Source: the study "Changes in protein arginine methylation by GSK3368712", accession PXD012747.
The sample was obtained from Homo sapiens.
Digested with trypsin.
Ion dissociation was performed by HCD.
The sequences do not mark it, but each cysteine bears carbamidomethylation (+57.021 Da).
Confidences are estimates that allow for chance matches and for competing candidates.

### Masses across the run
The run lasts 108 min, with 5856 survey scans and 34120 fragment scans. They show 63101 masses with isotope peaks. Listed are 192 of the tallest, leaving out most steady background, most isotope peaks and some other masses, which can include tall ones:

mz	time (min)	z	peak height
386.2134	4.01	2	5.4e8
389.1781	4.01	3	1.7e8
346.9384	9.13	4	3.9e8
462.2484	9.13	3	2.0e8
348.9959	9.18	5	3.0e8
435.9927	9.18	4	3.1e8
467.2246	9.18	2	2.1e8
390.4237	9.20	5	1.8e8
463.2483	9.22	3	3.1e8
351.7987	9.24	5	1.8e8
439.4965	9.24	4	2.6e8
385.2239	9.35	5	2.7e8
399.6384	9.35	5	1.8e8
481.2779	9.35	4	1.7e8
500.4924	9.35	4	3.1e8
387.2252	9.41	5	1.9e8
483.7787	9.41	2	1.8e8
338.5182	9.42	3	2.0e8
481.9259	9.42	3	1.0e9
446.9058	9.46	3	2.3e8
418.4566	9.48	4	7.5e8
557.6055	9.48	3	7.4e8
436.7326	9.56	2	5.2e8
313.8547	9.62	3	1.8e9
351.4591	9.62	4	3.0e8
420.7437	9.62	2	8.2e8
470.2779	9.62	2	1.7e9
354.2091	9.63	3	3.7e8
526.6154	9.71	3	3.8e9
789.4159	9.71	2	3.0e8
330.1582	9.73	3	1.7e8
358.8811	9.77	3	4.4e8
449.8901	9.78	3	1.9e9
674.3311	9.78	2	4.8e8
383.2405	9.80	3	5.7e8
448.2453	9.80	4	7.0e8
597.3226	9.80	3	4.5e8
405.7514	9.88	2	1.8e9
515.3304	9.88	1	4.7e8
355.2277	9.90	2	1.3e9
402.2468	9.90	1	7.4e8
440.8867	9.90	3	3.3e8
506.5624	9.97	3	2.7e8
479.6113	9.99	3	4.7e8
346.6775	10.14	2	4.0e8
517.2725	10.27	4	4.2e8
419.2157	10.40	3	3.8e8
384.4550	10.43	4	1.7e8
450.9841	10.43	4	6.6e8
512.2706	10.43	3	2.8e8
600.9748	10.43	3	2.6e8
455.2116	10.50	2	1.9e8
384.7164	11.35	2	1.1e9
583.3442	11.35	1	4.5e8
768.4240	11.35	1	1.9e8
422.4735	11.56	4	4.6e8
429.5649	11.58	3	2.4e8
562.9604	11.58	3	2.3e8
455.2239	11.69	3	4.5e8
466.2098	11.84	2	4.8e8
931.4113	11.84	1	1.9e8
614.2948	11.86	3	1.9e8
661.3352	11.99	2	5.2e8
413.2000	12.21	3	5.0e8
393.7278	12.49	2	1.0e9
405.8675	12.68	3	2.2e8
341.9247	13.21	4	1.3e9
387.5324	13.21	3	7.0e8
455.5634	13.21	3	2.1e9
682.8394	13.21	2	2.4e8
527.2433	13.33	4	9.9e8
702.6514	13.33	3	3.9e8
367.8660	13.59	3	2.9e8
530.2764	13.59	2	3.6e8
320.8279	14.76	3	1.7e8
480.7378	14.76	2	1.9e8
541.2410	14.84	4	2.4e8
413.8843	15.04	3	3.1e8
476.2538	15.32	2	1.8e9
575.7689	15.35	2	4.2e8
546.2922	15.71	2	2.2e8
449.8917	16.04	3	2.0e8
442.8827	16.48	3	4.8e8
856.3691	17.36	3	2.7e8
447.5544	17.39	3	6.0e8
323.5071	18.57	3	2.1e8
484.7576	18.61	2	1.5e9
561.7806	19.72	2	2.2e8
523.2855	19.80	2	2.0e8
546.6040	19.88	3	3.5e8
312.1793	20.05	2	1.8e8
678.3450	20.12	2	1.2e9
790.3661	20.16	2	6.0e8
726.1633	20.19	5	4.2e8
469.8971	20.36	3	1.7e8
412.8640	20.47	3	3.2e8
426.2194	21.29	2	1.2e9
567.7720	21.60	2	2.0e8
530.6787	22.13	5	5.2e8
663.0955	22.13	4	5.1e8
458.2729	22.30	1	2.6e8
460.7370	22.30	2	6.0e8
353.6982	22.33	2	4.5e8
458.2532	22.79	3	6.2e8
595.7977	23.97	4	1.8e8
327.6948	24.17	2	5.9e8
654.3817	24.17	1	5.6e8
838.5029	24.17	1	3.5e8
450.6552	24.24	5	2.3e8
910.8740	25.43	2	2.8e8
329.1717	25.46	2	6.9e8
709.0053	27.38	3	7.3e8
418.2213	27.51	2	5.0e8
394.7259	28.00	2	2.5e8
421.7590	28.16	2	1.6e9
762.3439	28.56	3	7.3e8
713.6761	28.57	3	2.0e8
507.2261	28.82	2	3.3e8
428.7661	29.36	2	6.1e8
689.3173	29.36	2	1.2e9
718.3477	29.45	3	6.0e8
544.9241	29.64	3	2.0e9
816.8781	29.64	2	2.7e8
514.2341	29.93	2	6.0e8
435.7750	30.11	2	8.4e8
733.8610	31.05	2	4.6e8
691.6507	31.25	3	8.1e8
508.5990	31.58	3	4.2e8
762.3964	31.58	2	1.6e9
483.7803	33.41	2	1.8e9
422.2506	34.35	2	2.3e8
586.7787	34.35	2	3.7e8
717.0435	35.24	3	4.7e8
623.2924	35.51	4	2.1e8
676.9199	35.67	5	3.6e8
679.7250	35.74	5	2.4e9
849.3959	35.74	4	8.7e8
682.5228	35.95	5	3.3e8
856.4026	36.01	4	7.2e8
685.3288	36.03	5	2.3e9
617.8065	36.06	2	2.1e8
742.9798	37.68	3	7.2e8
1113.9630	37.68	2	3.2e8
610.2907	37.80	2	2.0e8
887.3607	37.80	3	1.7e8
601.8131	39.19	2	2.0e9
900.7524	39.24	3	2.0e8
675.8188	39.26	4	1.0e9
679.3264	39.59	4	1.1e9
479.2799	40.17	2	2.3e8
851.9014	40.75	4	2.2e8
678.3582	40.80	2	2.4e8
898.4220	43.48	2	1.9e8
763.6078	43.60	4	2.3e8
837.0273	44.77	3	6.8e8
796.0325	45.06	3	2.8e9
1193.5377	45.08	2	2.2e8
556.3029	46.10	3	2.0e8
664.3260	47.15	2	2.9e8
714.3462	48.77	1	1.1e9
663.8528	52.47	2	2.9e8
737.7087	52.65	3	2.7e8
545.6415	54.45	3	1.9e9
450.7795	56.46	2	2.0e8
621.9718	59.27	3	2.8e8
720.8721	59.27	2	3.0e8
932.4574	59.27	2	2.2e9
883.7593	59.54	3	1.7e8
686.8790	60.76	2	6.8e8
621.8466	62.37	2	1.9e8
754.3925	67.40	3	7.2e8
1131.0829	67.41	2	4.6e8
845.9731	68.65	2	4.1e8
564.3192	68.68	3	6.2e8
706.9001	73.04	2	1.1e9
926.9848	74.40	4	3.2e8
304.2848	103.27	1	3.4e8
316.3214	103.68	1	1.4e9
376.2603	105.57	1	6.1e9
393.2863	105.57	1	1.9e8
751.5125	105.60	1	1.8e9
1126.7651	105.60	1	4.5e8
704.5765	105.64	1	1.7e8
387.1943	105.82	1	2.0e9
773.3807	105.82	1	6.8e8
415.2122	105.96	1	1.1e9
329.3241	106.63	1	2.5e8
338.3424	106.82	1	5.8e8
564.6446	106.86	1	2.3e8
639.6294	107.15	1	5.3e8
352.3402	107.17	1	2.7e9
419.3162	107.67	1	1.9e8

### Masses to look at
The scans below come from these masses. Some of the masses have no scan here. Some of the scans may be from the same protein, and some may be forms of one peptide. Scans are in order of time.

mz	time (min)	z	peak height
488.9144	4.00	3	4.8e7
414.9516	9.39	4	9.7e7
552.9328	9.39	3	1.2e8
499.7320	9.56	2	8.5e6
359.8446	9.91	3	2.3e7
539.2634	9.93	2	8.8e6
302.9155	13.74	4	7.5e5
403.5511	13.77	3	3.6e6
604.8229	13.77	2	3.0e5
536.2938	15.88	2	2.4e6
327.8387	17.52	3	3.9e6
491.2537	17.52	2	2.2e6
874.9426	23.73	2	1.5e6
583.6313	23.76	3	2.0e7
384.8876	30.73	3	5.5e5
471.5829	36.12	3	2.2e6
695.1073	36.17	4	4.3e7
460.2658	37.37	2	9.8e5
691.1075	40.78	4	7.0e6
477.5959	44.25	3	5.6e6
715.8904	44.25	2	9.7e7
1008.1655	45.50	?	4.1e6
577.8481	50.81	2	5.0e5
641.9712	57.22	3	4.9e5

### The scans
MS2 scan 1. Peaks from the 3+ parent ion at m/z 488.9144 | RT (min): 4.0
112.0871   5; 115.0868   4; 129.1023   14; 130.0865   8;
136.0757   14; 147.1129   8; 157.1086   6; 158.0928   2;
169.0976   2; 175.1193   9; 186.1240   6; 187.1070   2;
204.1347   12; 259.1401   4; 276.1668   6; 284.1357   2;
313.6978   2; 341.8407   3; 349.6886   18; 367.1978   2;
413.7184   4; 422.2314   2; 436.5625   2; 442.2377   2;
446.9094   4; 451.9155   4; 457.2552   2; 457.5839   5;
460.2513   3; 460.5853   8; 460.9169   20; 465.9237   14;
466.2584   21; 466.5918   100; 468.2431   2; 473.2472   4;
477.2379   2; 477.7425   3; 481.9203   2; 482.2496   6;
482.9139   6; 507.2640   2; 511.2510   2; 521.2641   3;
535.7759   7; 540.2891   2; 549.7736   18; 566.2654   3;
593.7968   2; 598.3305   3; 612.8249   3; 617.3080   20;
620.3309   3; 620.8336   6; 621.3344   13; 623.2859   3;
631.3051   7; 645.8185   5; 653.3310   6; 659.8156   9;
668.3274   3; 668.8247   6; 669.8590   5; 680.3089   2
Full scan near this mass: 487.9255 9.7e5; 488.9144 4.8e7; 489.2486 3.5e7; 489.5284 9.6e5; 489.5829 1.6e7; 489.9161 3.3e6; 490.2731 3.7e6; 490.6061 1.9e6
Top hit: ARGR[Dimethyl]GGDQQSGYGK
Match confidence: 45%
Other possibilities: AR[Dimethyl]GRGGDQQSGYGK (40%)
These differ only in where the modification sits.
Protein: Isoform 3 of Heterogeneous nuclear ribonucleoprotein D0 (HNRNPD, Q14103-3)
Annotated peaks for the leading candidate:
112.0871   5 (imm. R-NH3); 115.0868   4 (n/a); 129.1023   14 (y1-H2O); 130.0865   8 (y1-NH3);
136.0757   14 (imm. Y); 147.1129   8 (y1); 157.1086   6 (n/a); 158.0928   2 (n/a);
169.0976   2 (n/a); 175.1193   9 (n/a); 186.1240   6 (y2-H2O); 187.1070   2 (y2-NH3);
204.1347   12 (y2); 259.1401   4 (n/a); 276.1668   6 (n/a); 284.1357   2 (n/a);
313.6978   2 (n/a); 341.8407   3 (n/a); 349.6886   18 (b7^2); 367.1978   2 (y3);
413.7184   4 (b8^2); 422.2314   2 (n/a); 436.5625   2 (n/a); 442.2377   2 (n/a);
446.9094   4 (n/a); 451.9155   4 (n/a); 457.2552   2 (n/a); 457.5839   5 (n/a);
460.2513   3 (n/a); 460.5853   8 (n/a); 460.9169   20 (n/a); 465.9237   14 (n/a);
466.2584   21 (n/a); 466.5918   100 (n/a); 468.2431   2 (n/a); 473.2472   4 (n/a);
477.2379   2 (n/a); 477.7425   3 (b9^2); 481.9203   2 (n/a); 482.2496   6 (n/a);
482.9139   6 (parent-H2O^3); 507.2640   2 (n/a); 511.2510   2 (y5); 521.2641   3 (b10^2);
535.7759   7 (n/a); 540.2891   2 (n/a); 549.7736   18 (b11^2); 566.2654   3 (n/a);
593.7968   2 (n/a); 598.3305   3 (n/a); 612.8249   3 (n/a); 617.3080   20 (n/a);
620.3309   3 (n/a); 620.8336   6 (n/a); 621.3344   13 (n/a); 623.2859   3 (n/a);
631.3051   7 (b12^2); 645.8185   5 (n/a); 653.3310   6 (n/a); 659.8156   9 (b13^2);
668.3274   3 (n/a); 668.8247   6 (n/a); 669.8590   5 (n/a); 680.3089   2 (n/a)

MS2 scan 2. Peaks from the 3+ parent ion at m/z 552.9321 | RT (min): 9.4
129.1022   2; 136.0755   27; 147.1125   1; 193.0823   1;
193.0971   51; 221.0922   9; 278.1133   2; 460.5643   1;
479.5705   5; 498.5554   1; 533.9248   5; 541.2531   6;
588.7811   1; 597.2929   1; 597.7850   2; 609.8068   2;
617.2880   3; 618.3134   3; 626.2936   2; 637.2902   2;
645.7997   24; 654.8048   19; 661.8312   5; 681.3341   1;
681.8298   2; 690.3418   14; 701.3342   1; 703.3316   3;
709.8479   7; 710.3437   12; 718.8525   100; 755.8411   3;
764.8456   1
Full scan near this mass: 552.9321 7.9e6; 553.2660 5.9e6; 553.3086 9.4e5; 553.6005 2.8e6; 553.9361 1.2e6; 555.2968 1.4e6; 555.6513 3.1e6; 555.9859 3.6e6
Top hit: GYGGSQGGGRGR[Dimethyl]GGYDK
Match confidence: 20%
Other possibilities: GYGGSQGGGR[Dimethyl]GRGGYDK (20%)
These differ only in where the modification sits.
Protein: TATA-binding protein-associated factor 2N (TAF15, Q92804), if the peptide is right
Annotated peaks for the leading candidate:
129.1022   2 (y1-H2O); 136.0755   27 (imm. Y); 147.1125   1 (y1); 193.0823   1 (n/a);
193.0971   51 (a2); 221.0922   9 (b2); 278.1133   2 (b3); 460.5643   1 (y14^3);
479.5705   5 (y15^3); 498.5554   1 (n/a); 533.9248   5 (y16^3); 541.2531   6 (n/a);
588.7811   1 (n/a); 597.2929   1 (n/a); 597.7850   2 (n/a); 609.8068   2 (y12-NH3^2);
617.2880   3 (n/a); 618.3134   3 (y12^2); 626.2936   2 (n/a); 637.2902   2 (n/a);
645.7997   24 (n/a); 654.8048   19 (n/a); 661.8312   5 (y13^2); 681.3341   1 (y14-H2O^2);
681.8298   2 (y14-NH3^2); 690.3418   14 (y14^2); 701.3342   1 (n/a); 703.3316   3 (n/a);
709.8479   7 (y15-H2O^2); 710.3437   12 (y15-NH3^2); 718.8525   100 (y15^2); 755.8411   3 (b16^2);
764.8456   1 (n/a)

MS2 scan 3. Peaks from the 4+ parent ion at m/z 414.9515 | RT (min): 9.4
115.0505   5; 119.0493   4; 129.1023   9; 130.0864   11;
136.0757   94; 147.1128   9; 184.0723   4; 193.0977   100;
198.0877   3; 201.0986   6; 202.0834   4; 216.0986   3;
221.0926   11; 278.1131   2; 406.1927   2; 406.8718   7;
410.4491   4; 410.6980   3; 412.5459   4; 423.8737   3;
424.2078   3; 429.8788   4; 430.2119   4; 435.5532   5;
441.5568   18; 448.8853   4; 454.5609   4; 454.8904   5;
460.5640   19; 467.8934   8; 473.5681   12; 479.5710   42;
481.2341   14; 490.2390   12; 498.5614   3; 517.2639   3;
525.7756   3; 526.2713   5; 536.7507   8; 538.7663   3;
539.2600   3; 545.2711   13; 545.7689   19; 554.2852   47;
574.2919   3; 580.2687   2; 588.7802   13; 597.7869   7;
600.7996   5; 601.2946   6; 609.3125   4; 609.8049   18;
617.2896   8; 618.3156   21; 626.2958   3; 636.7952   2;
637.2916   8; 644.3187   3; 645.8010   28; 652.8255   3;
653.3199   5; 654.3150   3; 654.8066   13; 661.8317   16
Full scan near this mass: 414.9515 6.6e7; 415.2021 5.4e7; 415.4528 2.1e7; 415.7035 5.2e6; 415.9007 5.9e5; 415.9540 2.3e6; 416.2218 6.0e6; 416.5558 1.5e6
Top hit: GYGGSQGGGRGR[Dimethyl]GGYDK
Match confidence: 20%
Other possibilities: GYGGSQGGGR[Dimethyl]GRGGYDK (15%)
These differ only in where the modification sits.
Protein: TATA-binding protein-associated factor 2N (TAF15, Q92804), if the peptide is right
Annotated peaks for the leading candidate:
115.0505   5 (internal GG); 119.0493   4 (n/a); 129.1023   9 (y1-H2O); 130.0864   11 (y1-NH3);
136.0757   94 (imm. Y); 147.1128   9 (y1); 184.0723   4 (internal GGS-H2O); 193.0977   100 (a2);
198.0877   3 (internal SQ-H2O); 201.0986   6 (n/a); 202.0834   4 (internal GGS); 216.0986   3 (internal SQ);
221.0926   11 (b2); 278.1131   2 (b3); 406.1927   2 (n/a); 406.8718   7 (n/a);
410.4491   4 (parent-H2O^4); 410.6980   3 (parent-NH3^4); 412.5459   4 (y12^3); 423.8737   3 (n/a);
424.2078   3 (n/a); 429.8788   4 (n/a); 430.2119   4 (n/a); 435.5532   5 (n/a);
441.5568   18 (y13^3); 448.8853   4 (n/a); 454.5609   4 (n/a); 454.8904   5 (n/a);
460.5640   19 (y14^3); 467.8934   8 (n/a); 473.5681   12 (n/a); 479.5710   42 (y15^3);
481.2341   14 (n/a); 490.2390   12 (n/a); 498.5614   3 (n/a); 517.2639   3 (y10-NH3^2);
525.7756   3 (y10^2); 526.2713   5 (n/a); 536.7507   8 (n/a); 538.7663   3 (n/a);
539.2600   3 (n/a); 545.2711   13 (n/a); 545.7689   19 (y11-NH3^2); 554.2852   47 (y11^2);
574.2919   3 (n/a); 580.2687   2 (n/a); 588.7802   13 (n/a); 597.7869   7 (n/a);
600.7996   5 (n/a); 601.2946   6 (n/a); 609.3125   4 (y12-H2O^2); 609.8049   18 (y12-NH3^2);
617.2896   8 (n/a); 618.3156   21 (y12^2); 626.2958   3 (n/a); 636.7952   2 (n/a);
637.2916   8 (n/a); 644.3187   3 (n/a); 645.8010   28 (n/a); 652.8255   3 (y13-H2O^2);
653.3199   5 (y13-NH3^2); 654.3150   3 (n/a); 654.8066   13 (n/a); 661.8317   16 (y13^2)

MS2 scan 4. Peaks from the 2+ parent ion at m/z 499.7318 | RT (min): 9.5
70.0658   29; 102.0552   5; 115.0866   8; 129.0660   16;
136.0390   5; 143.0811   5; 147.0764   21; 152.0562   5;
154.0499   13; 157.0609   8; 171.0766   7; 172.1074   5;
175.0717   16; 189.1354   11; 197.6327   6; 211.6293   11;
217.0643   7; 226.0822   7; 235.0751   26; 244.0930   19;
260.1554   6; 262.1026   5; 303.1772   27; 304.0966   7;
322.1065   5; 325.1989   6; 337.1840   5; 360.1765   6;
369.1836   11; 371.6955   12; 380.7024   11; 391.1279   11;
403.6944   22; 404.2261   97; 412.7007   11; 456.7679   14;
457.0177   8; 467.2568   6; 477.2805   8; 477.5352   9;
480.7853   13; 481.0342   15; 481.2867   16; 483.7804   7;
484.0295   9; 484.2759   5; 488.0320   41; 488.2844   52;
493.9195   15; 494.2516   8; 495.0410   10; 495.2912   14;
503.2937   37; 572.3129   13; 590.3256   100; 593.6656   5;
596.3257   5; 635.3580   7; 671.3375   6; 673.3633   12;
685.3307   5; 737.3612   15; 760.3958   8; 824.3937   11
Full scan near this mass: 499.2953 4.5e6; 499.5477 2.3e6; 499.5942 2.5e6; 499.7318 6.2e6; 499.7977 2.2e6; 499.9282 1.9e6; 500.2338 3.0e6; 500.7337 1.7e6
Top hit: SSSM[Oxidation]SVTGGR[Methyl]
Match confidence: 99%
Protein: Neuron navigator 1 (NAV1, Q8NEY1)
Annotated peaks:
70.0658   29 (n/a); 102.0552   5 (n/a); 115.0866   8 (n/a); 129.0660   16 (n/a);
136.0390   5 (n/a); 143.0811   5 (n/a); 147.0764   21 (a2); 152.0562   5 (n/a);
154.0499   13 (n/a); 157.0609   8 (b2-H2O); 171.0766   7 (n/a); 172.1074   5 (y1-NH3);
175.0717   16 (b2); 189.1354   11 (y1); 197.6327   6 (n/a); 211.6293   11 (n/a);
217.0643   7 (internal SM[Oxidation]-H2O); 226.0822   7 (n/a); 235.0751   26 (internal SM[Oxidation]); 244.0930   19 (b3-H2O);
260.1554   6 (n/a); 262.1026   5 (b3); 303.1772   27 (y3); 304.0966   7 (internal SSM[Oxidation]-H2O);
322.1065   5 (internal SSM[Oxidation]); 325.1989   6 (n/a); 337.1840   5 (y7-CH4SO^2); 360.1765   6 (y7-H2O^2);
369.1836   11 (y7^2); 371.6955   12 (n/a); 380.7024   11 (y8-CH4SO^2); 391.1279   11 (b4-H2O);
403.6944   22 (y8-H2O^2); 404.2261   97 (y4); 412.7007   11 (y8^2); 456.7679   14 (n/a);
457.0177   8 (n/a); 467.2568   6 (n/a); 477.2805   8 (n/a); 477.5352   9 (n/a);
480.7853   13 (n/a); 481.0342   15 (n/a); 481.2867   16 (n/a); 483.7804   7 (n/a);
484.0295   9 (n/a); 484.2759   5 (n/a); 488.0320   41 (n/a); 488.2844   52 (n/a);
493.9195   15 (n/a); 494.2516   8 (n/a); 495.0410   10 (n/a); 495.2912   14 (n/a);
503.2937   37 (y5); 572.3129   13 (y6-H2O); 590.3256   100 (y6); 593.6656   5 (n/a);
596.3257   5 (n/a); 635.3580   7 (n/a); 671.3375   6 (n/a); 673.3633   12 (y7-CH4SO);
685.3307   5 (n/a); 737.3612   15 (y7); 760.3958   8 (y8-CH4SO); 824.3937   11 (y8)

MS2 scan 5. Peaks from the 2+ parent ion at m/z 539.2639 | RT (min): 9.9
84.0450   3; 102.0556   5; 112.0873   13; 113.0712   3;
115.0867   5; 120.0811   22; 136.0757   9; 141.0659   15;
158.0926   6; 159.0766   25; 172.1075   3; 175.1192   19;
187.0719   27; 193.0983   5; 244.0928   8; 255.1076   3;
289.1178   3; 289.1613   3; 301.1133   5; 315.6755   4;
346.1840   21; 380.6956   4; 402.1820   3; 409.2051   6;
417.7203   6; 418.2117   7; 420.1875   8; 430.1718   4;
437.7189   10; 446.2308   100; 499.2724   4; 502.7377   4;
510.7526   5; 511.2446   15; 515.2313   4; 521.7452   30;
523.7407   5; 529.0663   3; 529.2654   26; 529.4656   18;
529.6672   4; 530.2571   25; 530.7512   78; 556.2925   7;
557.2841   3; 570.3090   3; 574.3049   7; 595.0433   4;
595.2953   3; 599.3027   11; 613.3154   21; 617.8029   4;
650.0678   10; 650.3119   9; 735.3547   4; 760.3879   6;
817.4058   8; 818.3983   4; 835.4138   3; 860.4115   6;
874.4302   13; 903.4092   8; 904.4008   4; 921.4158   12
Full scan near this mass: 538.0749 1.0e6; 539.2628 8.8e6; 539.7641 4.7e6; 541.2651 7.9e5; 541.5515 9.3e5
Top hit: GEGGFGGR[Methyl]GGGR
Match confidence: 99%
Protein: Nucleolin (NCL, P19338)
Annotated peaks:
84.0450   3 (imm. E-H2O); 102.0556   5 (imm. E); 112.0873   13 (imm. R-NH3); 113.0712   3 (n/a);
115.0867   5 (n/a); 120.0811   22 (imm. F); 136.0757   9 (n/a); 141.0659   15 (n/a);
158.0926   6 (y1-NH3); 159.0766   25 (a2); 172.1075   3 (n/a); 175.1192   19 (y1);
187.0719   27 (b2); 193.0983   5 (n/a); 244.0928   8 (b3); 255.1076   3 (n/a);
289.1178   3 (n/a); 289.1613   3 (y3); 301.1133   5 (b4); 315.6755   4 (y7^2);
346.1840   21 (y4); 380.6956   4 (y8-NH3^2); 402.1820   3 (n/a); 409.2051   6 (y9-NH3^2);
417.7203   6 (y9^2); 418.2117   7 (n/a); 420.1875   8 (n/a); 430.1718   4 (b5-H2O);
437.7189   10 (y10-NH3^2); 446.2308   100 (y10^2); 499.2724   4 (y5-NH3); 502.7377   4 (n/a);
510.7526   5 (y11^2); 511.2446   15 (n/a); 515.2313   4 (n/a); 521.7452   30 (n/a);
523.7407   5 (n/a); 529.0663   3 (n/a); 529.2654   26 (n/a); 529.4656   18 (n/a);
529.6672   4 (n/a); 530.2571   25 (parent-H2O^2); 530.7512   78 (parent-NH3^2); 556.2925   7 (y6-NH3);
557.2841   3 (n/a); 570.3090   3 (n/a); 574.3049   7 (n/a); 595.0433   4 (n/a);
595.2953   3 (n/a); 599.3027   11 (n/a); 613.3154   21 (y7-NH3); 617.8029   4 (n/a);
650.0678   10 (n/a); 650.3119   9 (n/a); 735.3547   4 (n/a); 760.3879   6 (y8-NH3);
817.4058   8 (y9-NH3); 818.3983   4 (n/a); 835.4138   3 (n/a); 860.4115   6 (n/a);
874.4302   13 (y10-NH3); 903.4092   8 (b11); 904.4008   4 (n/a); 921.4158   12 (n/a)

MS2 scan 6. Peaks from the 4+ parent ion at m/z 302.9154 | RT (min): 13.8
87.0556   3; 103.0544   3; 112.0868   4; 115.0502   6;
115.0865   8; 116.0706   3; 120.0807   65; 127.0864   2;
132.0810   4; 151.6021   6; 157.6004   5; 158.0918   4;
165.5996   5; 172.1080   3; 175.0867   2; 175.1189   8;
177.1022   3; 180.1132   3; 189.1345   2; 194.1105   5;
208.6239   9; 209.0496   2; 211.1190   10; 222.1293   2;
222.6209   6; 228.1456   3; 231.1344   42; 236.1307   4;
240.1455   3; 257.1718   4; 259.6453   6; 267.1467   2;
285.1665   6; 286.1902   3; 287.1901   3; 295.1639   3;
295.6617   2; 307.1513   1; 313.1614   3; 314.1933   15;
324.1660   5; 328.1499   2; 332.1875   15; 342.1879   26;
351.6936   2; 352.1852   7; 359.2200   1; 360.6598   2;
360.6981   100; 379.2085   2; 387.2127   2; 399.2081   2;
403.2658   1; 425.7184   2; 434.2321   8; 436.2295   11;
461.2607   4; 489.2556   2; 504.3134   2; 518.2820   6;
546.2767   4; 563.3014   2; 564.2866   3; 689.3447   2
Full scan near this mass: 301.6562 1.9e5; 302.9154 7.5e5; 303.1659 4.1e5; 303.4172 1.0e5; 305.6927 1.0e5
Top hit: GR[Methyl]GGFGGR[Methyl]GGFR
Match confidence: 90%
Protein: Nucleolin (NCL, P19338)
Annotated peaks:
87.0556   3 (internal GG-CO); 103.0544   3 (n/a); 112.0868   4 (imm. R-NH3); 115.0502   6 (internal GG);
115.0865   8 (n/a); 116.0706   3 (n/a); 120.0807   65 (imm. F); 127.0864   2 (n/a);
132.0810   4 (n/a); 151.6021   6 (n/a); 157.6004   5 (n/a); 158.0918   4 (y1-NH3);
165.5996   5 (n/a); 172.1080   3 (n/a); 175.0867   2 (n/a); 175.1189   8 (y1);
177.1022   3 (n/a); 180.1132   3 (n/a); 189.1345   2 (n/a); 194.1105   5 (n/a);
208.6239   9 (n/a); 209.0496   2 (n/a); 211.1190   10 (b2-NH3); 222.1293   2 (n/a);
222.6209   6 (n/a); 228.1456   3 (b2); 231.1344   42 (n/a); 236.1307   4 (n/a);
240.1455   3 (n/a); 257.1718   4 (a3); 259.6453   6 (n/a); 267.1467   2 (n/a);
285.1665   6 (b3); 286.1902   3 (n/a); 287.1901   3 (n/a); 295.1639   3 (y5-NH3^2);
295.6617   2 (n/a); 307.1513   1 (n/a); 313.1614   3 (n/a); 314.1933   15 (a4);
324.1660   5 (n/a); 328.1499   2 (n/a); 332.1875   15 (y6^2); 342.1879   26 (b4);
351.6936   2 (n/a); 352.1852   7 (y7-NH3^2); 359.2200   1 (n/a); 360.6598   2 (n/a);
360.6981   100 (y7^2); 379.2085   2 (y3); 387.2127   2 (b8^2); 399.2081   2 (n/a);
403.2658   1 (n/a); 425.7184   2 (y8-NH3^2); 434.2321   8 (y8^2); 436.2295   11 (y4);
461.2607   4 (a5); 489.2556   2 (b5); 504.3134   2 (n/a); 518.2820   6 (a6);
546.2767   4 (b6); 563.3014   2 (n/a); 564.2866   3 (n/a); 689.3447   2 (n/a)

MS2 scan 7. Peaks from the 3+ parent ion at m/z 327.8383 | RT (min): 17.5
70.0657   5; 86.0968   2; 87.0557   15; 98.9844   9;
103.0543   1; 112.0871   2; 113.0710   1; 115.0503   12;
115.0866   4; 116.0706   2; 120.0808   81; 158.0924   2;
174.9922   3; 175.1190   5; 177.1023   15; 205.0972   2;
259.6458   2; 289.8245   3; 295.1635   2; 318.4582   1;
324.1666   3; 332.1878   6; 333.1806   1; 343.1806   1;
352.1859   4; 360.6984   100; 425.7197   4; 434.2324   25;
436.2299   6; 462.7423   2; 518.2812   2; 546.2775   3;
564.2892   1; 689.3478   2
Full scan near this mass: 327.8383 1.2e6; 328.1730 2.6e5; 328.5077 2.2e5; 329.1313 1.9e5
Against scan 6, the neutral mass is about 227.14 Da lighter. The peaks in common include that scan's y1, y4, y6^2, y7^2 and y8^2. Shifted by that mass: that scan's b4 to 115.0503 (b2 here).
Top hit: GGFGGR[Methyl]GGFR
Match confidence: 99%
Protein: Nucleolin (NCL, P19338)
Annotated peaks:
70.0657   5 (n/a); 86.0968   2 (n/a); 87.0557   15 (a2); 98.9844   9 (n/a);
103.0543   1 (n/a); 112.0871   2 (imm. R-NH3); 113.0710   1 (n/a); 115.0503   12 (b2);
115.0866   4 (n/a); 116.0706   2 (n/a); 120.0808   81 (imm. F); 158.0924   2 (y1-NH3);
174.9922   3 (n/a); 175.1190   5 (y1); 177.1023   15 (internal GF-CO); 205.0972   2 (internal GF);
259.6458   2 (n/a); 289.8245   3 (y8^3); 295.1635   2 (y5-NH3^2); 318.4582   1 (n/a);
324.1666   3 (n/a); 332.1878   6 (y6^2); 333.1806   1 (n/a); 343.1806   1 (n/a);
352.1859   4 (y7-NH3^2); 360.6984   100 (y7^2); 425.7197   4 (y8-NH3^2); 434.2324   25 (y8^2);
436.2299   6 (y4); 462.7423   2 (y9^2); 518.2812   2 (a6); 546.2775   3 (b6);
564.2892   1 (n/a); 689.3478   2 (n/a)

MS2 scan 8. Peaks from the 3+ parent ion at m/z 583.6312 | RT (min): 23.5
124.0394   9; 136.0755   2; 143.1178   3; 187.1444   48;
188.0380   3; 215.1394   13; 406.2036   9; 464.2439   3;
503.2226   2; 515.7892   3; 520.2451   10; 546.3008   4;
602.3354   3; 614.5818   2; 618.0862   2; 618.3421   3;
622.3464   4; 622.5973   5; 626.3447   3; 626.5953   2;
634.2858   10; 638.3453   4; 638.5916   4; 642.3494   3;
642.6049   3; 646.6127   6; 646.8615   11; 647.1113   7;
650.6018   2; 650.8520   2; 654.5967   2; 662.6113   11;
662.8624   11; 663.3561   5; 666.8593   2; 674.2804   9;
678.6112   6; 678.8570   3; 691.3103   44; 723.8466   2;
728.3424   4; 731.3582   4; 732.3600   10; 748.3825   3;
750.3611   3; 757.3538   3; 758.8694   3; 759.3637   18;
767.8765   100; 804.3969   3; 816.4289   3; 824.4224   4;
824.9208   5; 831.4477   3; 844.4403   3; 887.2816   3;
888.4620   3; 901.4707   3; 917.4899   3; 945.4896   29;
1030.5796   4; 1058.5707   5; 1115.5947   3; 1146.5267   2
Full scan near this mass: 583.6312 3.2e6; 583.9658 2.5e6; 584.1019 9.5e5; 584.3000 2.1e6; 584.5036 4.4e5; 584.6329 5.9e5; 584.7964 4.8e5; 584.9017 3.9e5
Top hit: TLAFR[Methyl]GGGGGGLGNNGSSR
Match confidence: 99%
Protein: Zinc finger and BTB domain-containing protein 10 (ZBTB10, Q96DT7)
Annotated peaks:
124.0394   9 (n/a); 136.0755   2 (n/a); 143.1178   3 (n/a); 187.1444   48 (a2);
188.0380   3 (n/a); 215.1394   13 (b2); 406.2036   9 (y4); 464.2439   3 (b11-H2O^2);
503.2226   2 (y5-NH3); 515.7892   3 (n/a); 520.2451   10 (y5); 546.3008   4 (n/a);
602.3354   3 (n/a); 614.5818   2 (n/a); 618.0862   2 (n/a); 618.3421   3 (n/a);
622.3464   4 (n/a); 622.5973   5 (n/a); 626.3447   3 (n/a); 626.5953   2 (n/a);
634.2858   10 (y6); 638.3453   4 (n/a); 638.5916   4 (n/a); 642.3494   3 (n/a);
642.6049   3 (n/a); 646.6127   6 (n/a); 646.8615   11 (n/a); 647.1113   7 (n/a);
650.6018   2 (n/a); 650.8520   2 (n/a); 654.5967   2 (n/a); 662.6113   11 (n/a);
662.8624   11 (n/a); 663.3561   5 (n/a); 666.8593   2 (n/a); 674.2804   9 (y7-NH3);
678.6112   6 (n/a); 678.8570   3 (n/a); 691.3103   44 (y7); 723.8466   2 (y16-NH3^2);
728.3424   4 (n/a); 731.3582   4 (n/a); 732.3600   10 (y16^2); 748.3825   3 (n/a);
750.3611   3 (n/a); 757.3538   3 (n/a); 758.8694   3 (y17-H2O^2); 759.3637   18 (y17-NH3^2);
767.8765   100 (y17^2); 804.3969   3 (y8); 816.4289   3 (n/a); 824.4224   4 (y18^2);
824.9208   5 (y18^2 13C); 831.4477   3 (b9); 844.4403   3 (n/a); 887.2816   3 (n/a);
888.4620   3 (b10); 901.4707   3 (n/a); 917.4899   3 (a11); 945.4896   29 (b11);
1030.5796   4 (a12); 1058.5707   5 (b12); 1115.5947   3 (b13); 1146.5267   2 (y14)

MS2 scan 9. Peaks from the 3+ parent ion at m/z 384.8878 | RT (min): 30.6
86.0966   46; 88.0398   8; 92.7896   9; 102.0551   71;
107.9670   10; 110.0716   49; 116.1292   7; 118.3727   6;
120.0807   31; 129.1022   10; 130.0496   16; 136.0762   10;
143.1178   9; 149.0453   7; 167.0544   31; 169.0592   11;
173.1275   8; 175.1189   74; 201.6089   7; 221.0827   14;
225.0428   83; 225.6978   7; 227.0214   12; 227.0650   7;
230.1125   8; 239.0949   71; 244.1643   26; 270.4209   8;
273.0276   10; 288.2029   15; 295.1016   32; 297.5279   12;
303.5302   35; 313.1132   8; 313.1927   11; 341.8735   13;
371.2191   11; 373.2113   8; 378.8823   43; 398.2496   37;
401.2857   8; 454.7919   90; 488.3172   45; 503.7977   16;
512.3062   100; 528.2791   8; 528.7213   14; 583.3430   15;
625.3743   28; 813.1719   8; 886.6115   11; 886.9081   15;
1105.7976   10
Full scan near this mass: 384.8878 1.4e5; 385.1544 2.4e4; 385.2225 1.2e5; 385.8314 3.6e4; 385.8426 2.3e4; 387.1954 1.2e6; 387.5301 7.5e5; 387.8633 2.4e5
Top hit: [Acetyl]-SDIR[Methyl]HSLLR
Match confidence: 99%
Protein: Integrator complex subunit 15 (INTS15, Q96N11)
Annotated peaks:
86.0966   46 (imm. L/I); 88.0398   8 (imm. D); 92.7896   9 (n/a); 102.0551   71 (a1);
107.9670   10 (n/a); 110.0716   49 (imm. H); 116.1292   7 (n/a); 118.3727   6 (n/a);
120.0807   31 (n/a); 129.1022   10 (n/a); 130.0496   16 (b1); 136.0762   10 (n/a);
143.1178   9 (n/a); 149.0453   7 (n/a); 167.0544   31 (n/a); 169.0592   11 (n/a);
173.1275   8 (n/a); 175.1189   74 (y1); 201.6089   7 (n/a); 221.0827   14 (n/a);
225.0428   83 (n/a); 225.6978   7 (n/a); 227.0214   12 (n/a); 227.0650   7 (b2-H2O);
230.1125   8 (n/a); 239.0949   71 (n/a); 244.1643   26 (n/a); 270.4209   8 (n/a);
273.0276   10 (n/a); 288.2029   15 (y2); 295.1016   32 (n/a); 297.5279   12 (n/a);
303.5302   35 (y7^3); 313.1132   8 (n/a); 313.1927   11 (y5^2); 341.8735   13 (y8^3);
371.2191   11 (n/a); 373.2113   8 (n/a); 378.8823   43 (parent-H2O^3); 398.2496   37 (y6^2);
401.2857   8 (y3); 454.7919   90 (y7^2); 488.3172   45 (y4); 503.7977   16 (y8-NH3^2);
512.3062   100 (y8^2); 528.2791   8 (b4); 528.7213   14 (n/a); 583.3430   15 (n/a);
625.3743   28 (y5); 813.1719   8 (n/a); 886.6115   11 (n/a); 886.9081   15 (n/a);
1105.7976   10 (n/a)

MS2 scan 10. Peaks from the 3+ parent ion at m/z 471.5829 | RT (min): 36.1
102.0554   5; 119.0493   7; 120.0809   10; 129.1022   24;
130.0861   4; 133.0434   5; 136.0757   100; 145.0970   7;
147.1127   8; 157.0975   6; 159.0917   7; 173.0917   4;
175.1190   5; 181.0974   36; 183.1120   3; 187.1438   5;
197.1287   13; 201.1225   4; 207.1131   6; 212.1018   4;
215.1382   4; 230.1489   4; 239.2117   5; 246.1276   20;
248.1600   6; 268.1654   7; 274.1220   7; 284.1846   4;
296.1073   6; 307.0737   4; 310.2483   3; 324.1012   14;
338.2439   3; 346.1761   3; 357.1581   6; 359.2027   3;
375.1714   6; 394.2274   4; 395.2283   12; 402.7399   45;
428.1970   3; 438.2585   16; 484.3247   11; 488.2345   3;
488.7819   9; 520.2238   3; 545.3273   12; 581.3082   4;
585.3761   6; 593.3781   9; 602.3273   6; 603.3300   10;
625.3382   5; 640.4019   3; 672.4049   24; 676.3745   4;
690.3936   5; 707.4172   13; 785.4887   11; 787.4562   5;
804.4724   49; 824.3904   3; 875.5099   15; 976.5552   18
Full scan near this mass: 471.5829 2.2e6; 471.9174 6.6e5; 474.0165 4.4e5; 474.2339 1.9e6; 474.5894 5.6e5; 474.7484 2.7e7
Top hit: YCLTAPNYR[Methyl]LK
Match confidence: 99%
Protein: Transcription initiation factor TFIID subunit 9B (TAF9B, Q9HBM6) (or a close relative)
Annotated peaks:
102.0554   5 (n/a); 119.0493   7 (n/a); 120.0809   10 (n/a); 129.1022   24 (y1-H2O);
130.0861   4 (y1-NH3); 133.0434   5 (imm. C(cam)); 136.0757   100 (imm. Y); 145.0970   7 (internal TA-CO);
147.1127   8 (y1); 157.0975   6 (n/a); 159.0917   7 (n/a); 173.0917   4 (internal TA);
175.1190   5 (n/a); 181.0974   36 (n/a); 183.1120   3 (n/a); 187.1438   5 (internal LT-CO);
197.1287   13 (internal LT-H2O); 201.1225   4 (n/a); 207.1131   6 (n/a); 212.1018   4 (internal PN);
215.1382   4 (internal LT); 230.1489   4 (n/a); 239.2117   5 (n/a); 246.1276   20 (internal CL-CO);
248.1600   6 (n/a); 268.1654   7 (n/a); 274.1220   7 (internal CL); 284.1846   4 (n/a);
296.1073   6 (a2); 307.0737   4 (n/a); 310.2483   3 (n/a); 324.1012   14 (b2);
338.2439   3 (n/a); 346.1761   3 (n/a); 357.1581   6 (internal CLT-H2O); 359.2027   3 (n/a);
375.1714   6 (internal CLT); 394.2274   4 (y6-NH3^2); 395.2283   12 (n/a); 402.7399   45 (y6^2);
428.1970   3 (n/a); 438.2585   16 (y7^2); 484.3247   11 (n/a); 488.2345   3 (n/a);
488.7819   9 (y8^2); 520.2238   3 (b4-H2O); 545.3273   12 (y9^2); 581.3082   4 (n/a);
585.3761   6 (n/a); 593.3781   9 (y4); 602.3273   6 (n/a); 603.3300   10 (n/a);
625.3382   5 (y10^2); 640.4019   3 (n/a); 672.4049   24 (n/a); 676.3745   4 (n/a);
690.3936   5 (y5-NH3); 707.4172   13 (y5); 785.4887   11 (n/a); 787.4562   5 (n/a);
804.4724   49 (y6); 824.3904   3 (n/a); 875.5099   15 (y7); 976.5552   18 (y8)

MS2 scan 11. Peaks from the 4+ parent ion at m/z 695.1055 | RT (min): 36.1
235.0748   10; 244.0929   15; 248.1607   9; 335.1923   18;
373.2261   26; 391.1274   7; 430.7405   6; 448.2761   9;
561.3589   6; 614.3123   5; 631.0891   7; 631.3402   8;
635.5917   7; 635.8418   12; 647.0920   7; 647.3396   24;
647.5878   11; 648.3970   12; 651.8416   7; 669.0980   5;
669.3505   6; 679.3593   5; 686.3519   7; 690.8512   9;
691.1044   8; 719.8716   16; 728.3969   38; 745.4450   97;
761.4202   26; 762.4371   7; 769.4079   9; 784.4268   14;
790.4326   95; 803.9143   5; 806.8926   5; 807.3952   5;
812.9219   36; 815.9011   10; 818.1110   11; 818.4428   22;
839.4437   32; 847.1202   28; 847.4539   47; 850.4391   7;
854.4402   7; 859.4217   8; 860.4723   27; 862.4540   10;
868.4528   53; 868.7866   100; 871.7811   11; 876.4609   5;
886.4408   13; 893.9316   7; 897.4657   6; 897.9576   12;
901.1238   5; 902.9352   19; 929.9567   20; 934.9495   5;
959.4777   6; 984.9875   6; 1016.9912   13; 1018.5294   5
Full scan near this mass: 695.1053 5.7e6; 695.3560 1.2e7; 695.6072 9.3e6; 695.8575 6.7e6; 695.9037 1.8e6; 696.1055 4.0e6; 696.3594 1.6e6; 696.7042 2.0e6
Top hit: SSSM[Oxidation]SVTGGR[Methyl]GGPRPVSSSIDPSLLSTK
Match confidence: 50%
Other possibilities: SSSM[Oxidation]SVTGGRGGPR[Methyl]PVSSSIDPSLLSTK (50%)
These differ only in where the modification sits.
Protein: Neuron navigator 1 (NAV1, Q8NEY1)
Annotated peaks for the leading candidate:
235.0748   10 (internal SM[Oxidation]); 244.0929   15 (b3-H2O); 248.1607   9 (y2); 335.1923   18 (y3);
373.2261   26 (y7^2); 391.1274   7 (b4-H2O); 430.7405   6 (y8^2); 448.2761   9 (y4);
561.3589   6 (y5); 614.3123   5 (n/a); 631.0891   7 (n/a); 631.3402   8 (n/a);
635.5917   7 (n/a); 635.8418   12 (n/a); 647.0920   7 (n/a); 647.3396   24 (n/a);
647.5878   11 (n/a); 648.3970   12 (y6); 651.8416   7 (n/a); 669.0980   5 (n/a);
669.3505   6 (n/a); 679.3593   5 (n/a); 686.3519   7 (n/a); 690.8512   9 (parent-NH3^4);
691.1044   8 (parent-NH3^4 13C); 719.8716   16 (n/a); 728.3969   38 (y22^3); 745.4450   97 (y7);
761.4202   26 (y23^3); 762.4371   7 (n/a); 769.4079   9 (n/a); 784.4268   14 (n/a);
790.4326   95 (y24^3); 803.9143   5 (n/a); 806.8926   5 (b17-H2O^2); 807.3952   5 (b17-NH3^2);
812.9219   36 (n/a); 815.9011   10 (b17^2); 818.1110   11 (n/a); 818.4428   22 (n/a);
839.4437   32 (y25^3); 847.1202   28 (n/a); 847.4539   47 (n/a); 850.4391   7 (n/a);
854.4402   7 (n/a); 859.4217   8 (b18^2); 860.4723   27 (y8); 862.4540   10 (n/a);
868.4528   53 (y26^3); 868.7866   100 (y26^3 13C); 871.7811   11 (n/a); 876.4609   5 (n/a);
886.4408   13 (n/a); 893.9316   7 (b19-H2O^2); 897.4657   6 (y27^3); 897.9576   12 (n/a);
901.1238   5 (n/a); 902.9352   19 (b19^2); 929.9567   20 (n/a); 934.9495   5 (n/a);
959.4777   6 (b20^2); 984.9875   6 (n/a); 1016.9912   13 (b21^2); 1018.5294   5 (n/a)

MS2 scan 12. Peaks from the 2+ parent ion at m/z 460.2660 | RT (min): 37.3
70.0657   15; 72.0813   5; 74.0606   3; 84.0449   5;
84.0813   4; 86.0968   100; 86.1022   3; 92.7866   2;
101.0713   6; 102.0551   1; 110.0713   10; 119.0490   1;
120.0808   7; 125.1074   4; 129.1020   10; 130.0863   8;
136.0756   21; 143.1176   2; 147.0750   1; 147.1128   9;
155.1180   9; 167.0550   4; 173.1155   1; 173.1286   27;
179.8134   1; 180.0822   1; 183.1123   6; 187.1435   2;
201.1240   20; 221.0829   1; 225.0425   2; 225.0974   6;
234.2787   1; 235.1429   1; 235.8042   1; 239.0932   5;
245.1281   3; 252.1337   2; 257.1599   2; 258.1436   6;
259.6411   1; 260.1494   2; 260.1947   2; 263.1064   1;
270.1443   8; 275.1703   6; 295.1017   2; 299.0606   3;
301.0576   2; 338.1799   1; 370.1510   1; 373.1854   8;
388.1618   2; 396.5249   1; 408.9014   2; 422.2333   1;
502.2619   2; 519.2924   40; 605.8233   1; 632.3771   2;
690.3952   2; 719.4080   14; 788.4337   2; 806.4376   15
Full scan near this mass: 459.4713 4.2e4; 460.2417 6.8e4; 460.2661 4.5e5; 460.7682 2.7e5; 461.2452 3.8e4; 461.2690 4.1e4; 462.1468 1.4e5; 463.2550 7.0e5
Top hit: LSSLPFQK
Match confidence: 99%
Protein: Nuclear transport factor 2 (NUTF2, P61970)
Annotated peaks:
70.0657   15 (imm. P); 72.0813   5 (n/a); 74.0606   3 (n/a); 84.0449   5 (imm. Q-NH3);
84.0813   4 (imm. K-NH3); 86.0968   100 (imm. L/I); 86.1022   3 (n/a); 92.7866   2 (n/a);
101.0713   6 (imm. Q); 102.0551   1 (n/a); 110.0713   10 (n/a); 119.0490   1 (n/a);
120.0808   7 (imm. F); 125.1074   4 (n/a); 129.1020   10 (y1-H2O); 130.0863   8 (y1-NH3);
136.0756   21 (n/a); 143.1176   2 (n/a); 147.0750   1 (n/a); 147.1128   9 (y1);
155.1180   9 (n/a); 167.0550   4 (n/a); 173.1155   1 (n/a); 173.1286   27 (a2);
179.8134   1 (n/a); 180.0822   1 (n/a); 183.1123   6 (b2-H2O); 187.1435   2 (n/a);
201.1240   20 (b2); 221.0829   1 (n/a); 225.0425   2 (n/a); 225.0974   6 (n/a);
234.2787   1 (n/a); 235.1429   1 (n/a); 235.8042   1 (n/a); 239.0932   5 (n/a);
245.1281   3 (internal PF); 252.1337   2 (n/a); 257.1599   2 (y2-H2O); 258.1436   6 (y2-NH3);
259.6411   1 (n/a); 260.1494   2 (y4^2); 260.1947   2 (n/a); 263.1064   1 (n/a);
270.1443   8 (b3-H2O); 275.1703   6 (y2); 295.1017   2 (n/a); 299.0606   3 (n/a);
301.0576   2 (n/a); 338.1799   1 (n/a); 370.1510   1 (n/a); 373.1854   8 (internal PFQ);
388.1618   2 (n/a); 396.5249   1 (n/a); 408.9014   2 (n/a); 422.2333   1 (n/a);
502.2619   2 (y4-NH3); 519.2924   40 (y4); 605.8233   1 (n/a); 632.3771   2 (y5);
690.3952   2 (n/a); 719.4080   14 (y6); 788.4337   2 (y7-H2O); 806.4376   15 (y7)

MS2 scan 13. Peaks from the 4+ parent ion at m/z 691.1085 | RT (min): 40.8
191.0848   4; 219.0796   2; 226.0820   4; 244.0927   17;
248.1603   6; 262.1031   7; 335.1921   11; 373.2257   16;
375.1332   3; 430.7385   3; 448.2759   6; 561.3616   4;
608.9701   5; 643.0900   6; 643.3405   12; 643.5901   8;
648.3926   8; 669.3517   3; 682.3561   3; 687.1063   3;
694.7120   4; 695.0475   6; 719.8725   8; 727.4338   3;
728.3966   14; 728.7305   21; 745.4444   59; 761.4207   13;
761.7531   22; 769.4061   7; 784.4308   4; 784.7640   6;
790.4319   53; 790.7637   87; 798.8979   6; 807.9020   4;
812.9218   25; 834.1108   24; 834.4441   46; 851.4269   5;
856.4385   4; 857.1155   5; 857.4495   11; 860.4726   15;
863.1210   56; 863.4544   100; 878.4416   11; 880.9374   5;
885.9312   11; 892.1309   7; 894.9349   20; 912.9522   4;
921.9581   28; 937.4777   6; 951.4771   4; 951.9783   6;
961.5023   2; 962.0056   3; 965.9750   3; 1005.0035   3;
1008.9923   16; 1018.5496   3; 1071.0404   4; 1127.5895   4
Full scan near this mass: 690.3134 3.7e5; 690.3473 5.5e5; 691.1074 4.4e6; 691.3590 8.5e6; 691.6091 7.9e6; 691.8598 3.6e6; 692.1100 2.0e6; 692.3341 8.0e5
Top hit: SSSMSVTGGR[Methyl]GGPRPVSSSIDPSLLSTK
Match confidence: 50%
Other possibilities: SSSMSVTGGRGGPR[Methyl]PVSSSIDPSLLSTK (50%)
These differ only in where the modification sits.
Protein: Neuron navigator 1 (NAV1, Q8NEY1)
Annotated peaks for the leading candidate:
191.0848   4 (internal SM-CO); 219.0796   2 (internal SM); 226.0820   4 (n/a); 244.0927   17 (b3-H2O);
248.1603   6 (y2); 262.1031   7 (b3); 335.1921   11 (y3); 373.2257   16 (y7^2);
375.1332   3 (b4-H2O); 430.7385   3 (y8^2); 448.2759   6 (y4); 561.3616   4 (y5);
608.9701   5 (n/a); 643.0900   6 (n/a); 643.3405   12 (n/a); 643.5901   8 (n/a);
648.3926   8 (y6); 669.3517   3 (y27^4); 682.3561   3 (n/a); 687.1063   3 (n/a);
694.7120   4 (y21^3); 695.0475   6 (y21^3 13C); 719.8725   8 (n/a); 727.4338   3 (y7-H2O);
728.3966   14 (y22^3); 728.7305   21 (y22^3 13C); 745.4444   59 (y7); 761.4207   13 (y23^3);
761.7531   22 (y23^3 13C); 769.4061   7 (n/a); 784.4308   4 (n/a); 784.7640   6 (n/a);
790.4319   53 (y24^3); 790.7637   87 (y24^3 13C); 798.8979   6 (b17-H2O^2); 807.9020   4 (b17^2);
812.9218   25 (n/a); 834.1108   24 (y25^3); 834.4441   46 (y25^3 13C); 851.4269   5 (b18^2);
856.4385   4 (n/a); 857.1155   5 (n/a); 857.4495   11 (n/a); 860.4726   15 (y8);
863.1210   56 (y26^3); 863.4544   100 (y26^3 13C); 878.4416   11 (n/a); 880.9374   5 (n/a);
885.9312   11 (b19-H2O^2); 892.1309   7 (y27^3); 894.9349   20 (b19^2); 912.9522   4 (n/a);
921.9581   28 (n/a); 937.4777   6 (n/a); 951.4771   4 (b20^2); 951.9783   6 (b20^2 13C);
961.5023   2 (n/a); 962.0056   3 (n/a); 965.9750   3 (n/a); 1005.0035   3 (n/a);
1008.9923   16 (b21^2); 1018.5496   3 (n/a); 1071.0404   4 (n/a); 1127.5895   4 (n/a)

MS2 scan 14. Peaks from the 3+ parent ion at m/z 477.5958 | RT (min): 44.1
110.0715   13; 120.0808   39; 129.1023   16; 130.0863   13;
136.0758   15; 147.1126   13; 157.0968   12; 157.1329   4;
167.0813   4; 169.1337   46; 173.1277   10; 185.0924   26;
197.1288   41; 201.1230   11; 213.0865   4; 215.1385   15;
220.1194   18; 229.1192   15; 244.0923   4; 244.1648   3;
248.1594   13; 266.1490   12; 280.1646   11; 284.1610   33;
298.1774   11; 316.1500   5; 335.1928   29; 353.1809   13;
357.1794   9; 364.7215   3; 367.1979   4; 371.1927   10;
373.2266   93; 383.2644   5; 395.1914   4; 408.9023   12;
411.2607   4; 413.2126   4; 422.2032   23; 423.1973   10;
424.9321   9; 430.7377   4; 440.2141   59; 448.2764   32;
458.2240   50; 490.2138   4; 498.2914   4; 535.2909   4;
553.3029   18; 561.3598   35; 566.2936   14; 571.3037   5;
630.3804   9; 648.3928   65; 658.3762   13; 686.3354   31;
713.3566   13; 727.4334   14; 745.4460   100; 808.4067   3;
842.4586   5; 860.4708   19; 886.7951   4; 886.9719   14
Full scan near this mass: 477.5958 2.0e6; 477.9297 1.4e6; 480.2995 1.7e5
Top hit: PVSSSIDPSLLSTK
Match confidence: 99%
Protein: Neuron navigator 1 (NAV1, Q8NEY1)
Annotated peaks:
110.0715   13 (n/a); 120.0808   39 (n/a); 129.1023   16 (y1-H2O); 130.0863   13 (y1-NH3);
136.0758   15 (n/a); 147.1126   13 (y1); 157.0968   12 (internal PS-CO); 157.1329   4 (n/a);
167.0813   4 (internal PS-H2O); 169.1337   46 (a2); 173.1277   10 (internal SI-CO); 185.0924   26 (internal PS);
197.1288   41 (b2); 201.1230   11 (internal SI); 213.0865   4 (internal DP); 215.1385   15 (n/a);
220.1194   18 (n/a); 229.1192   15 (internal ID); 244.0923   4 (n/a); 244.1648   3 (n/a);
248.1594   13 (y2); 266.1490   12 (b3-H2O); 280.1646   11 (internal PSL-H2O); 284.1610   33 (b3);
298.1774   11 (internal PSL); 316.1500   5 (internal SID); 335.1928   29 (y3); 353.1809   13 (b4-H2O);
357.1794   9 (n/a); 364.7215   3 (n/a); 367.1979   4 (n/a); 371.1927   10 (b4);
373.2266   93 (y7^2); 383.2644   5 (n/a); 395.1914   4 (n/a); 408.9023   12 (n/a);
411.2607   4 (internal PSLL); 413.2126   4 (n/a); 422.2032   23 (n/a); 423.1973   10 (n/a);
424.9321   9 (n/a); 430.7377   4 (y8^2); 440.2141   59 (b5-H2O); 448.2764   32 (y4);
458.2240   50 (b5); 490.2138   4 (n/a); 498.2914   4 (internal PSLLS); 535.2909   4 (n/a);
553.3029   18 (b6-H2O); 561.3598   35 (y5); 566.2936   14 (n/a); 571.3037   5 (b6);
630.3804   9 (y6-H2O); 648.3928   65 (y6); 658.3762   13 (n/a); 686.3354   31 (b7);
713.3566   13 (n/a); 727.4334   14 (y7-H2O); 745.4460   100 (y7); 808.4067   3 (n/a);
842.4586   5 (y8-H2O); 860.4708   19 (y8); 886.7951   4 (n/a); 886.9719   14 (n/a)

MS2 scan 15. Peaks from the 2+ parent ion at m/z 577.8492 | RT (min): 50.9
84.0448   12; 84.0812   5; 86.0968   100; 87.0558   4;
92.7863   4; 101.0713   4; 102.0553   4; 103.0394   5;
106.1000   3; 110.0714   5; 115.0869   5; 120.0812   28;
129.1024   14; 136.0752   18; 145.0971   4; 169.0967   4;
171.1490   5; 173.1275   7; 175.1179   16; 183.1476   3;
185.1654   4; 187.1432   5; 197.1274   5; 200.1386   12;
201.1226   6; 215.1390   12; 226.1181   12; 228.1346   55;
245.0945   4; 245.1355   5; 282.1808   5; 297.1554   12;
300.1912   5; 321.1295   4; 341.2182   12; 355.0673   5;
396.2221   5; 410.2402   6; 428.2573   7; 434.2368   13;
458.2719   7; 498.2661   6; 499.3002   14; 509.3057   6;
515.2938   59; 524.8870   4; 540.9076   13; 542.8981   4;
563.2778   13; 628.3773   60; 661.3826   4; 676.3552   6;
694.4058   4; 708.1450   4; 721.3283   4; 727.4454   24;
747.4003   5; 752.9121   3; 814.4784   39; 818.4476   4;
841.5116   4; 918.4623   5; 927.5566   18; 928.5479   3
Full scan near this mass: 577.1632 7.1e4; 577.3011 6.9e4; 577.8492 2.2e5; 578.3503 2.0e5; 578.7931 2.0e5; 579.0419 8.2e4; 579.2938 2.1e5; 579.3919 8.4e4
Top hit: INLSVLGPATR[Methyl]
Match confidence: 99%
Protein: Probable ATP-dependent RNA helicase DHX34 (DHX34, Q14147)
Annotated peaks:
84.0448   12 (n/a); 84.0812   5 (n/a); 86.0968   100 (imm. L/I); 87.0558   4 (imm. N);
92.7863   4 (n/a); 101.0713   4 (n/a); 102.0553   4 (n/a); 103.0394   5 (n/a);
106.1000   3 (n/a); 110.0714   5 (n/a); 115.0869   5 (n/a); 120.0812   28 (n/a);
129.1024   14 (n/a); 136.0752   18 (n/a); 145.0971   4 (n/a); 169.0967   4 (internal PA);
171.1490   5 (n/a); 173.1275   7 (internal LS-CO); 175.1179   16 (n/a); 183.1476   3 (n/a);
185.1654   4 (n/a); 187.1432   5 (n/a); 197.1274   5 (n/a); 200.1386   12 (a2);
201.1226   6 (internal LS); 215.1390   12 (n/a); 226.1181   12 (internal GPA); 228.1346   55 (b2);
245.0945   4 (n/a); 245.1355   5 (n/a); 282.1808   5 (internal LSV-H2O); 297.1554   12 (n/a);
300.1912   5 (internal LSV); 321.1295   4 (n/a); 341.2182   12 (b3); 355.0673   5 (n/a);
396.2221   5 (n/a); 410.2402   6 (b4-H2O); 428.2573   7 (n/a); 434.2368   13 (n/a);
458.2719   7 (y4); 498.2661   6 (y5-NH3); 499.3002   14 (n/a); 509.3057   6 (b5-H2O);
515.2938   59 (y5); 524.8870   4 (n/a); 540.9076   13 (n/a); 542.8981   4 (n/a);
563.2778   13 (n/a); 628.3773   60 (y6); 661.3826   4 (n/a); 676.3552   6 (n/a);
694.4058   4 (n/a); 708.1450   4 (n/a); 721.3283   4 (n/a); 727.4454   24 (y7);
747.4003   5 (n/a); 752.9121   3 (n/a); 814.4784   39 (y8); 818.4476   4 (n/a);
841.5116   4 (n/a); 918.4623   5 (n/a); 927.5566   18 (y9); 928.5479   3 (n/a)

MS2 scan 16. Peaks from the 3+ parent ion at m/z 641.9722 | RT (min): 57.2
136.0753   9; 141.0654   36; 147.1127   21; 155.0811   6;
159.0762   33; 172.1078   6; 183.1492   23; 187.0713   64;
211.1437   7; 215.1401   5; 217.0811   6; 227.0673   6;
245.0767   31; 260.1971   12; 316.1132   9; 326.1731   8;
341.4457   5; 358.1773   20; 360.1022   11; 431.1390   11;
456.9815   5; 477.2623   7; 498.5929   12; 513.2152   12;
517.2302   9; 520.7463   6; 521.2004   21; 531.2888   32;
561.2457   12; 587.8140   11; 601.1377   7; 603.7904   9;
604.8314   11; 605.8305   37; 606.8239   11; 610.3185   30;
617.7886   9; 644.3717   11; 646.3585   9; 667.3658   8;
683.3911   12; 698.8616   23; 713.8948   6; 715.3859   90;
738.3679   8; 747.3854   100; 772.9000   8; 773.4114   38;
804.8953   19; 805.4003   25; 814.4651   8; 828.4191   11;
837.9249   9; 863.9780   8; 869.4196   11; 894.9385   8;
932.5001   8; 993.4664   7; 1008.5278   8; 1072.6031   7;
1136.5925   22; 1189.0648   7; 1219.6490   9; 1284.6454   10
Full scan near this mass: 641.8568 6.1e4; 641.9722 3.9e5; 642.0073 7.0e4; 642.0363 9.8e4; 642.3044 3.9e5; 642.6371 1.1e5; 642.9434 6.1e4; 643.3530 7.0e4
Top hit: ADEDPIM[Oxidation]GFHQM[Oxidation]FLLK
Match confidence: 85%
Protein: Nuclear transport factor 2 (NUTF2, P61970)
Annotated peaks:
136.0753   9 (n/a); 141.0654   36 (n/a); 147.1127   21 (y1); 155.0811   6 (n/a);
159.0762   33 (a2); 172.1078   6 (n/a); 183.1492   23 (n/a); 187.0713   64 (b2);
211.1437   7 (n/a); 215.1401   5 (n/a); 217.0811   6 (n/a); 227.0673   6 (n/a);
245.0767   31 (n/a); 260.1971   12 (y2); 316.1132   9 (b3); 326.1731   8 (internal DPI);
341.4457   5 (n/a); 358.1773   20 (internal PIM[Oxidation]); 360.1022   11 (internal DED); 431.1390   11 (b4);
456.9815   5 (n/a); 477.2623   7 (n/a); 498.5929   12 (n/a); 513.2152   12 (n/a);
517.2302   9 (n/a); 520.7463   6 (n/a); 521.2004   21 (n/a); 531.2888   32 (n/a);
561.2457   12 (n/a); 587.8140   11 (n/a); 601.1377   7 (n/a); 603.7904   9 (n/a);
604.8314   11 (n/a); 605.8305   37 (n/a); 606.8239   11 (n/a); 610.3185   30 (n/a);
617.7886   9 (n/a); 644.3717   11 (n/a); 646.3585   9 (n/a); 667.3658   8 (n/a);
683.3911   12 (n/a); 698.8616   23 (y11^2); 713.8948   6 (n/a); 715.3859   90 (y12-CH4SO^2);
738.3679   8 (n/a); 747.3854   100 (y12^2); 772.9000   8 (y13-CH4SO^2); 773.4114   38 (n/a);
804.8953   19 (y13^2); 805.4003   25 (y13^2 13C); 814.4651   8 (n/a); 828.4191   11 (n/a);
837.9249   9 (n/a); 863.9780   8 (n/a); 869.4196   11 (y14^2); 894.9385   8 (n/a);
932.5001   8 (y7); 993.4664   7 (n/a); 1008.5278   8 (n/a); 1072.6031   7 (n/a);
1136.5925   22 (y9); 1189.0648   7 (n/a); 1219.6490   9 (n/a); 1284.6454   10 (n/a)

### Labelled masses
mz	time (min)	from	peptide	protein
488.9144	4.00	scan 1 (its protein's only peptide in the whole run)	ARGR[Dimethyl]GGDQQSGYGK (site uncertain)	HNRNPD (rests on one peptide)
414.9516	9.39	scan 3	GYGGSQGGGRGR[Dimethyl]GGYDK (only a guess)	TAF15, if the peptide is right
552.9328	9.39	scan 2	GYGGSQGGGRGR[Dimethyl]GGYDK (only a guess)	TAF15, if the peptide is right
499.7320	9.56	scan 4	SSSM[Oxidation]SVTGGR[Methyl]	NAV1
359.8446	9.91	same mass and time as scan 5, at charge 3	GEGGFGGR[Methyl]GGGR	NCL
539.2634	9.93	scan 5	GEGGFGGR[Methyl]GGGR	NCL
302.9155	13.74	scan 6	GR[Methyl]GGFGGR[Methyl]GGFR	NCL
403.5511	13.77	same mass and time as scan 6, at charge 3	GR[Methyl]GGFGGR[Methyl]GGFR	NCL
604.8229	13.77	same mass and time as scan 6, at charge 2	GR[Methyl]GGFGGR[Methyl]GGFR	NCL
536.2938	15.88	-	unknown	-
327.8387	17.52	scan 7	GGFGGR[Methyl]GGFR	NCL
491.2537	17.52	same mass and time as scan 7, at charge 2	GGFGGR[Methyl]GGFR	NCL
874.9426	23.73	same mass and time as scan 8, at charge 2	TLAFR[Methyl]GGGGGGLGNNGSSR	ZBTB10
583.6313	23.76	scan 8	TLAFR[Methyl]GGGGGGLGNNGSSR	ZBTB10
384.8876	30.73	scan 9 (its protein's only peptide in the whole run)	[Acetyl]-SDIR[Methyl]HSLLR	INTS15 (rests on one peptide)
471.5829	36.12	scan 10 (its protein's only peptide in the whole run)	YCLTAPNYR[Methyl]LK	TAF9B (or a close relative) (rests on one peptide)
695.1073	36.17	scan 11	SSSM[Oxidation]SVTGGR[Methyl]GGPRPVSSSIDPSLLSTK (site uncertain)	NAV1
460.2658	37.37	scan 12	LSSLPFQK	NUTF2
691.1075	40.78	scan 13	SSSMSVTGGR[Methyl]GGPRPVSSSIDPSLLSTK (site uncertain)	NAV1
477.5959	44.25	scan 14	PVSSSIDPSLLSTK	NAV1
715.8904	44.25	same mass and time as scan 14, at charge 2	PVSSSIDPSLLSTK	NAV1
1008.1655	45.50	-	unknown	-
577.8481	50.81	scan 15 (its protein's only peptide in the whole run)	INLSVLGPATR[Methyl]	DHX34 (rests on one peptide)
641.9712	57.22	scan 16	ADEDPIM[Oxidation]GFHQM[Oxidation]FLLK	NUTF2

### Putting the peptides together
- Scans 4, 11, 13 and 14: 3 peptides of Neuron navigator 1 (NAV1, Q8NEY1). These scans cover residues 679-706 of its 1877 residues.
- Scans 5, 6 and 7: 3 peptides of Nucleolin (NCL, P19338). These scans cover residues 649-660 and 680-691 of its 710 residues.
- Scans 12 and 16: 2 peptides of Nuclear transport factor 2 (NUTF2, P61970). These scans cover residues 56-63 and 91-106 of its 127 residues.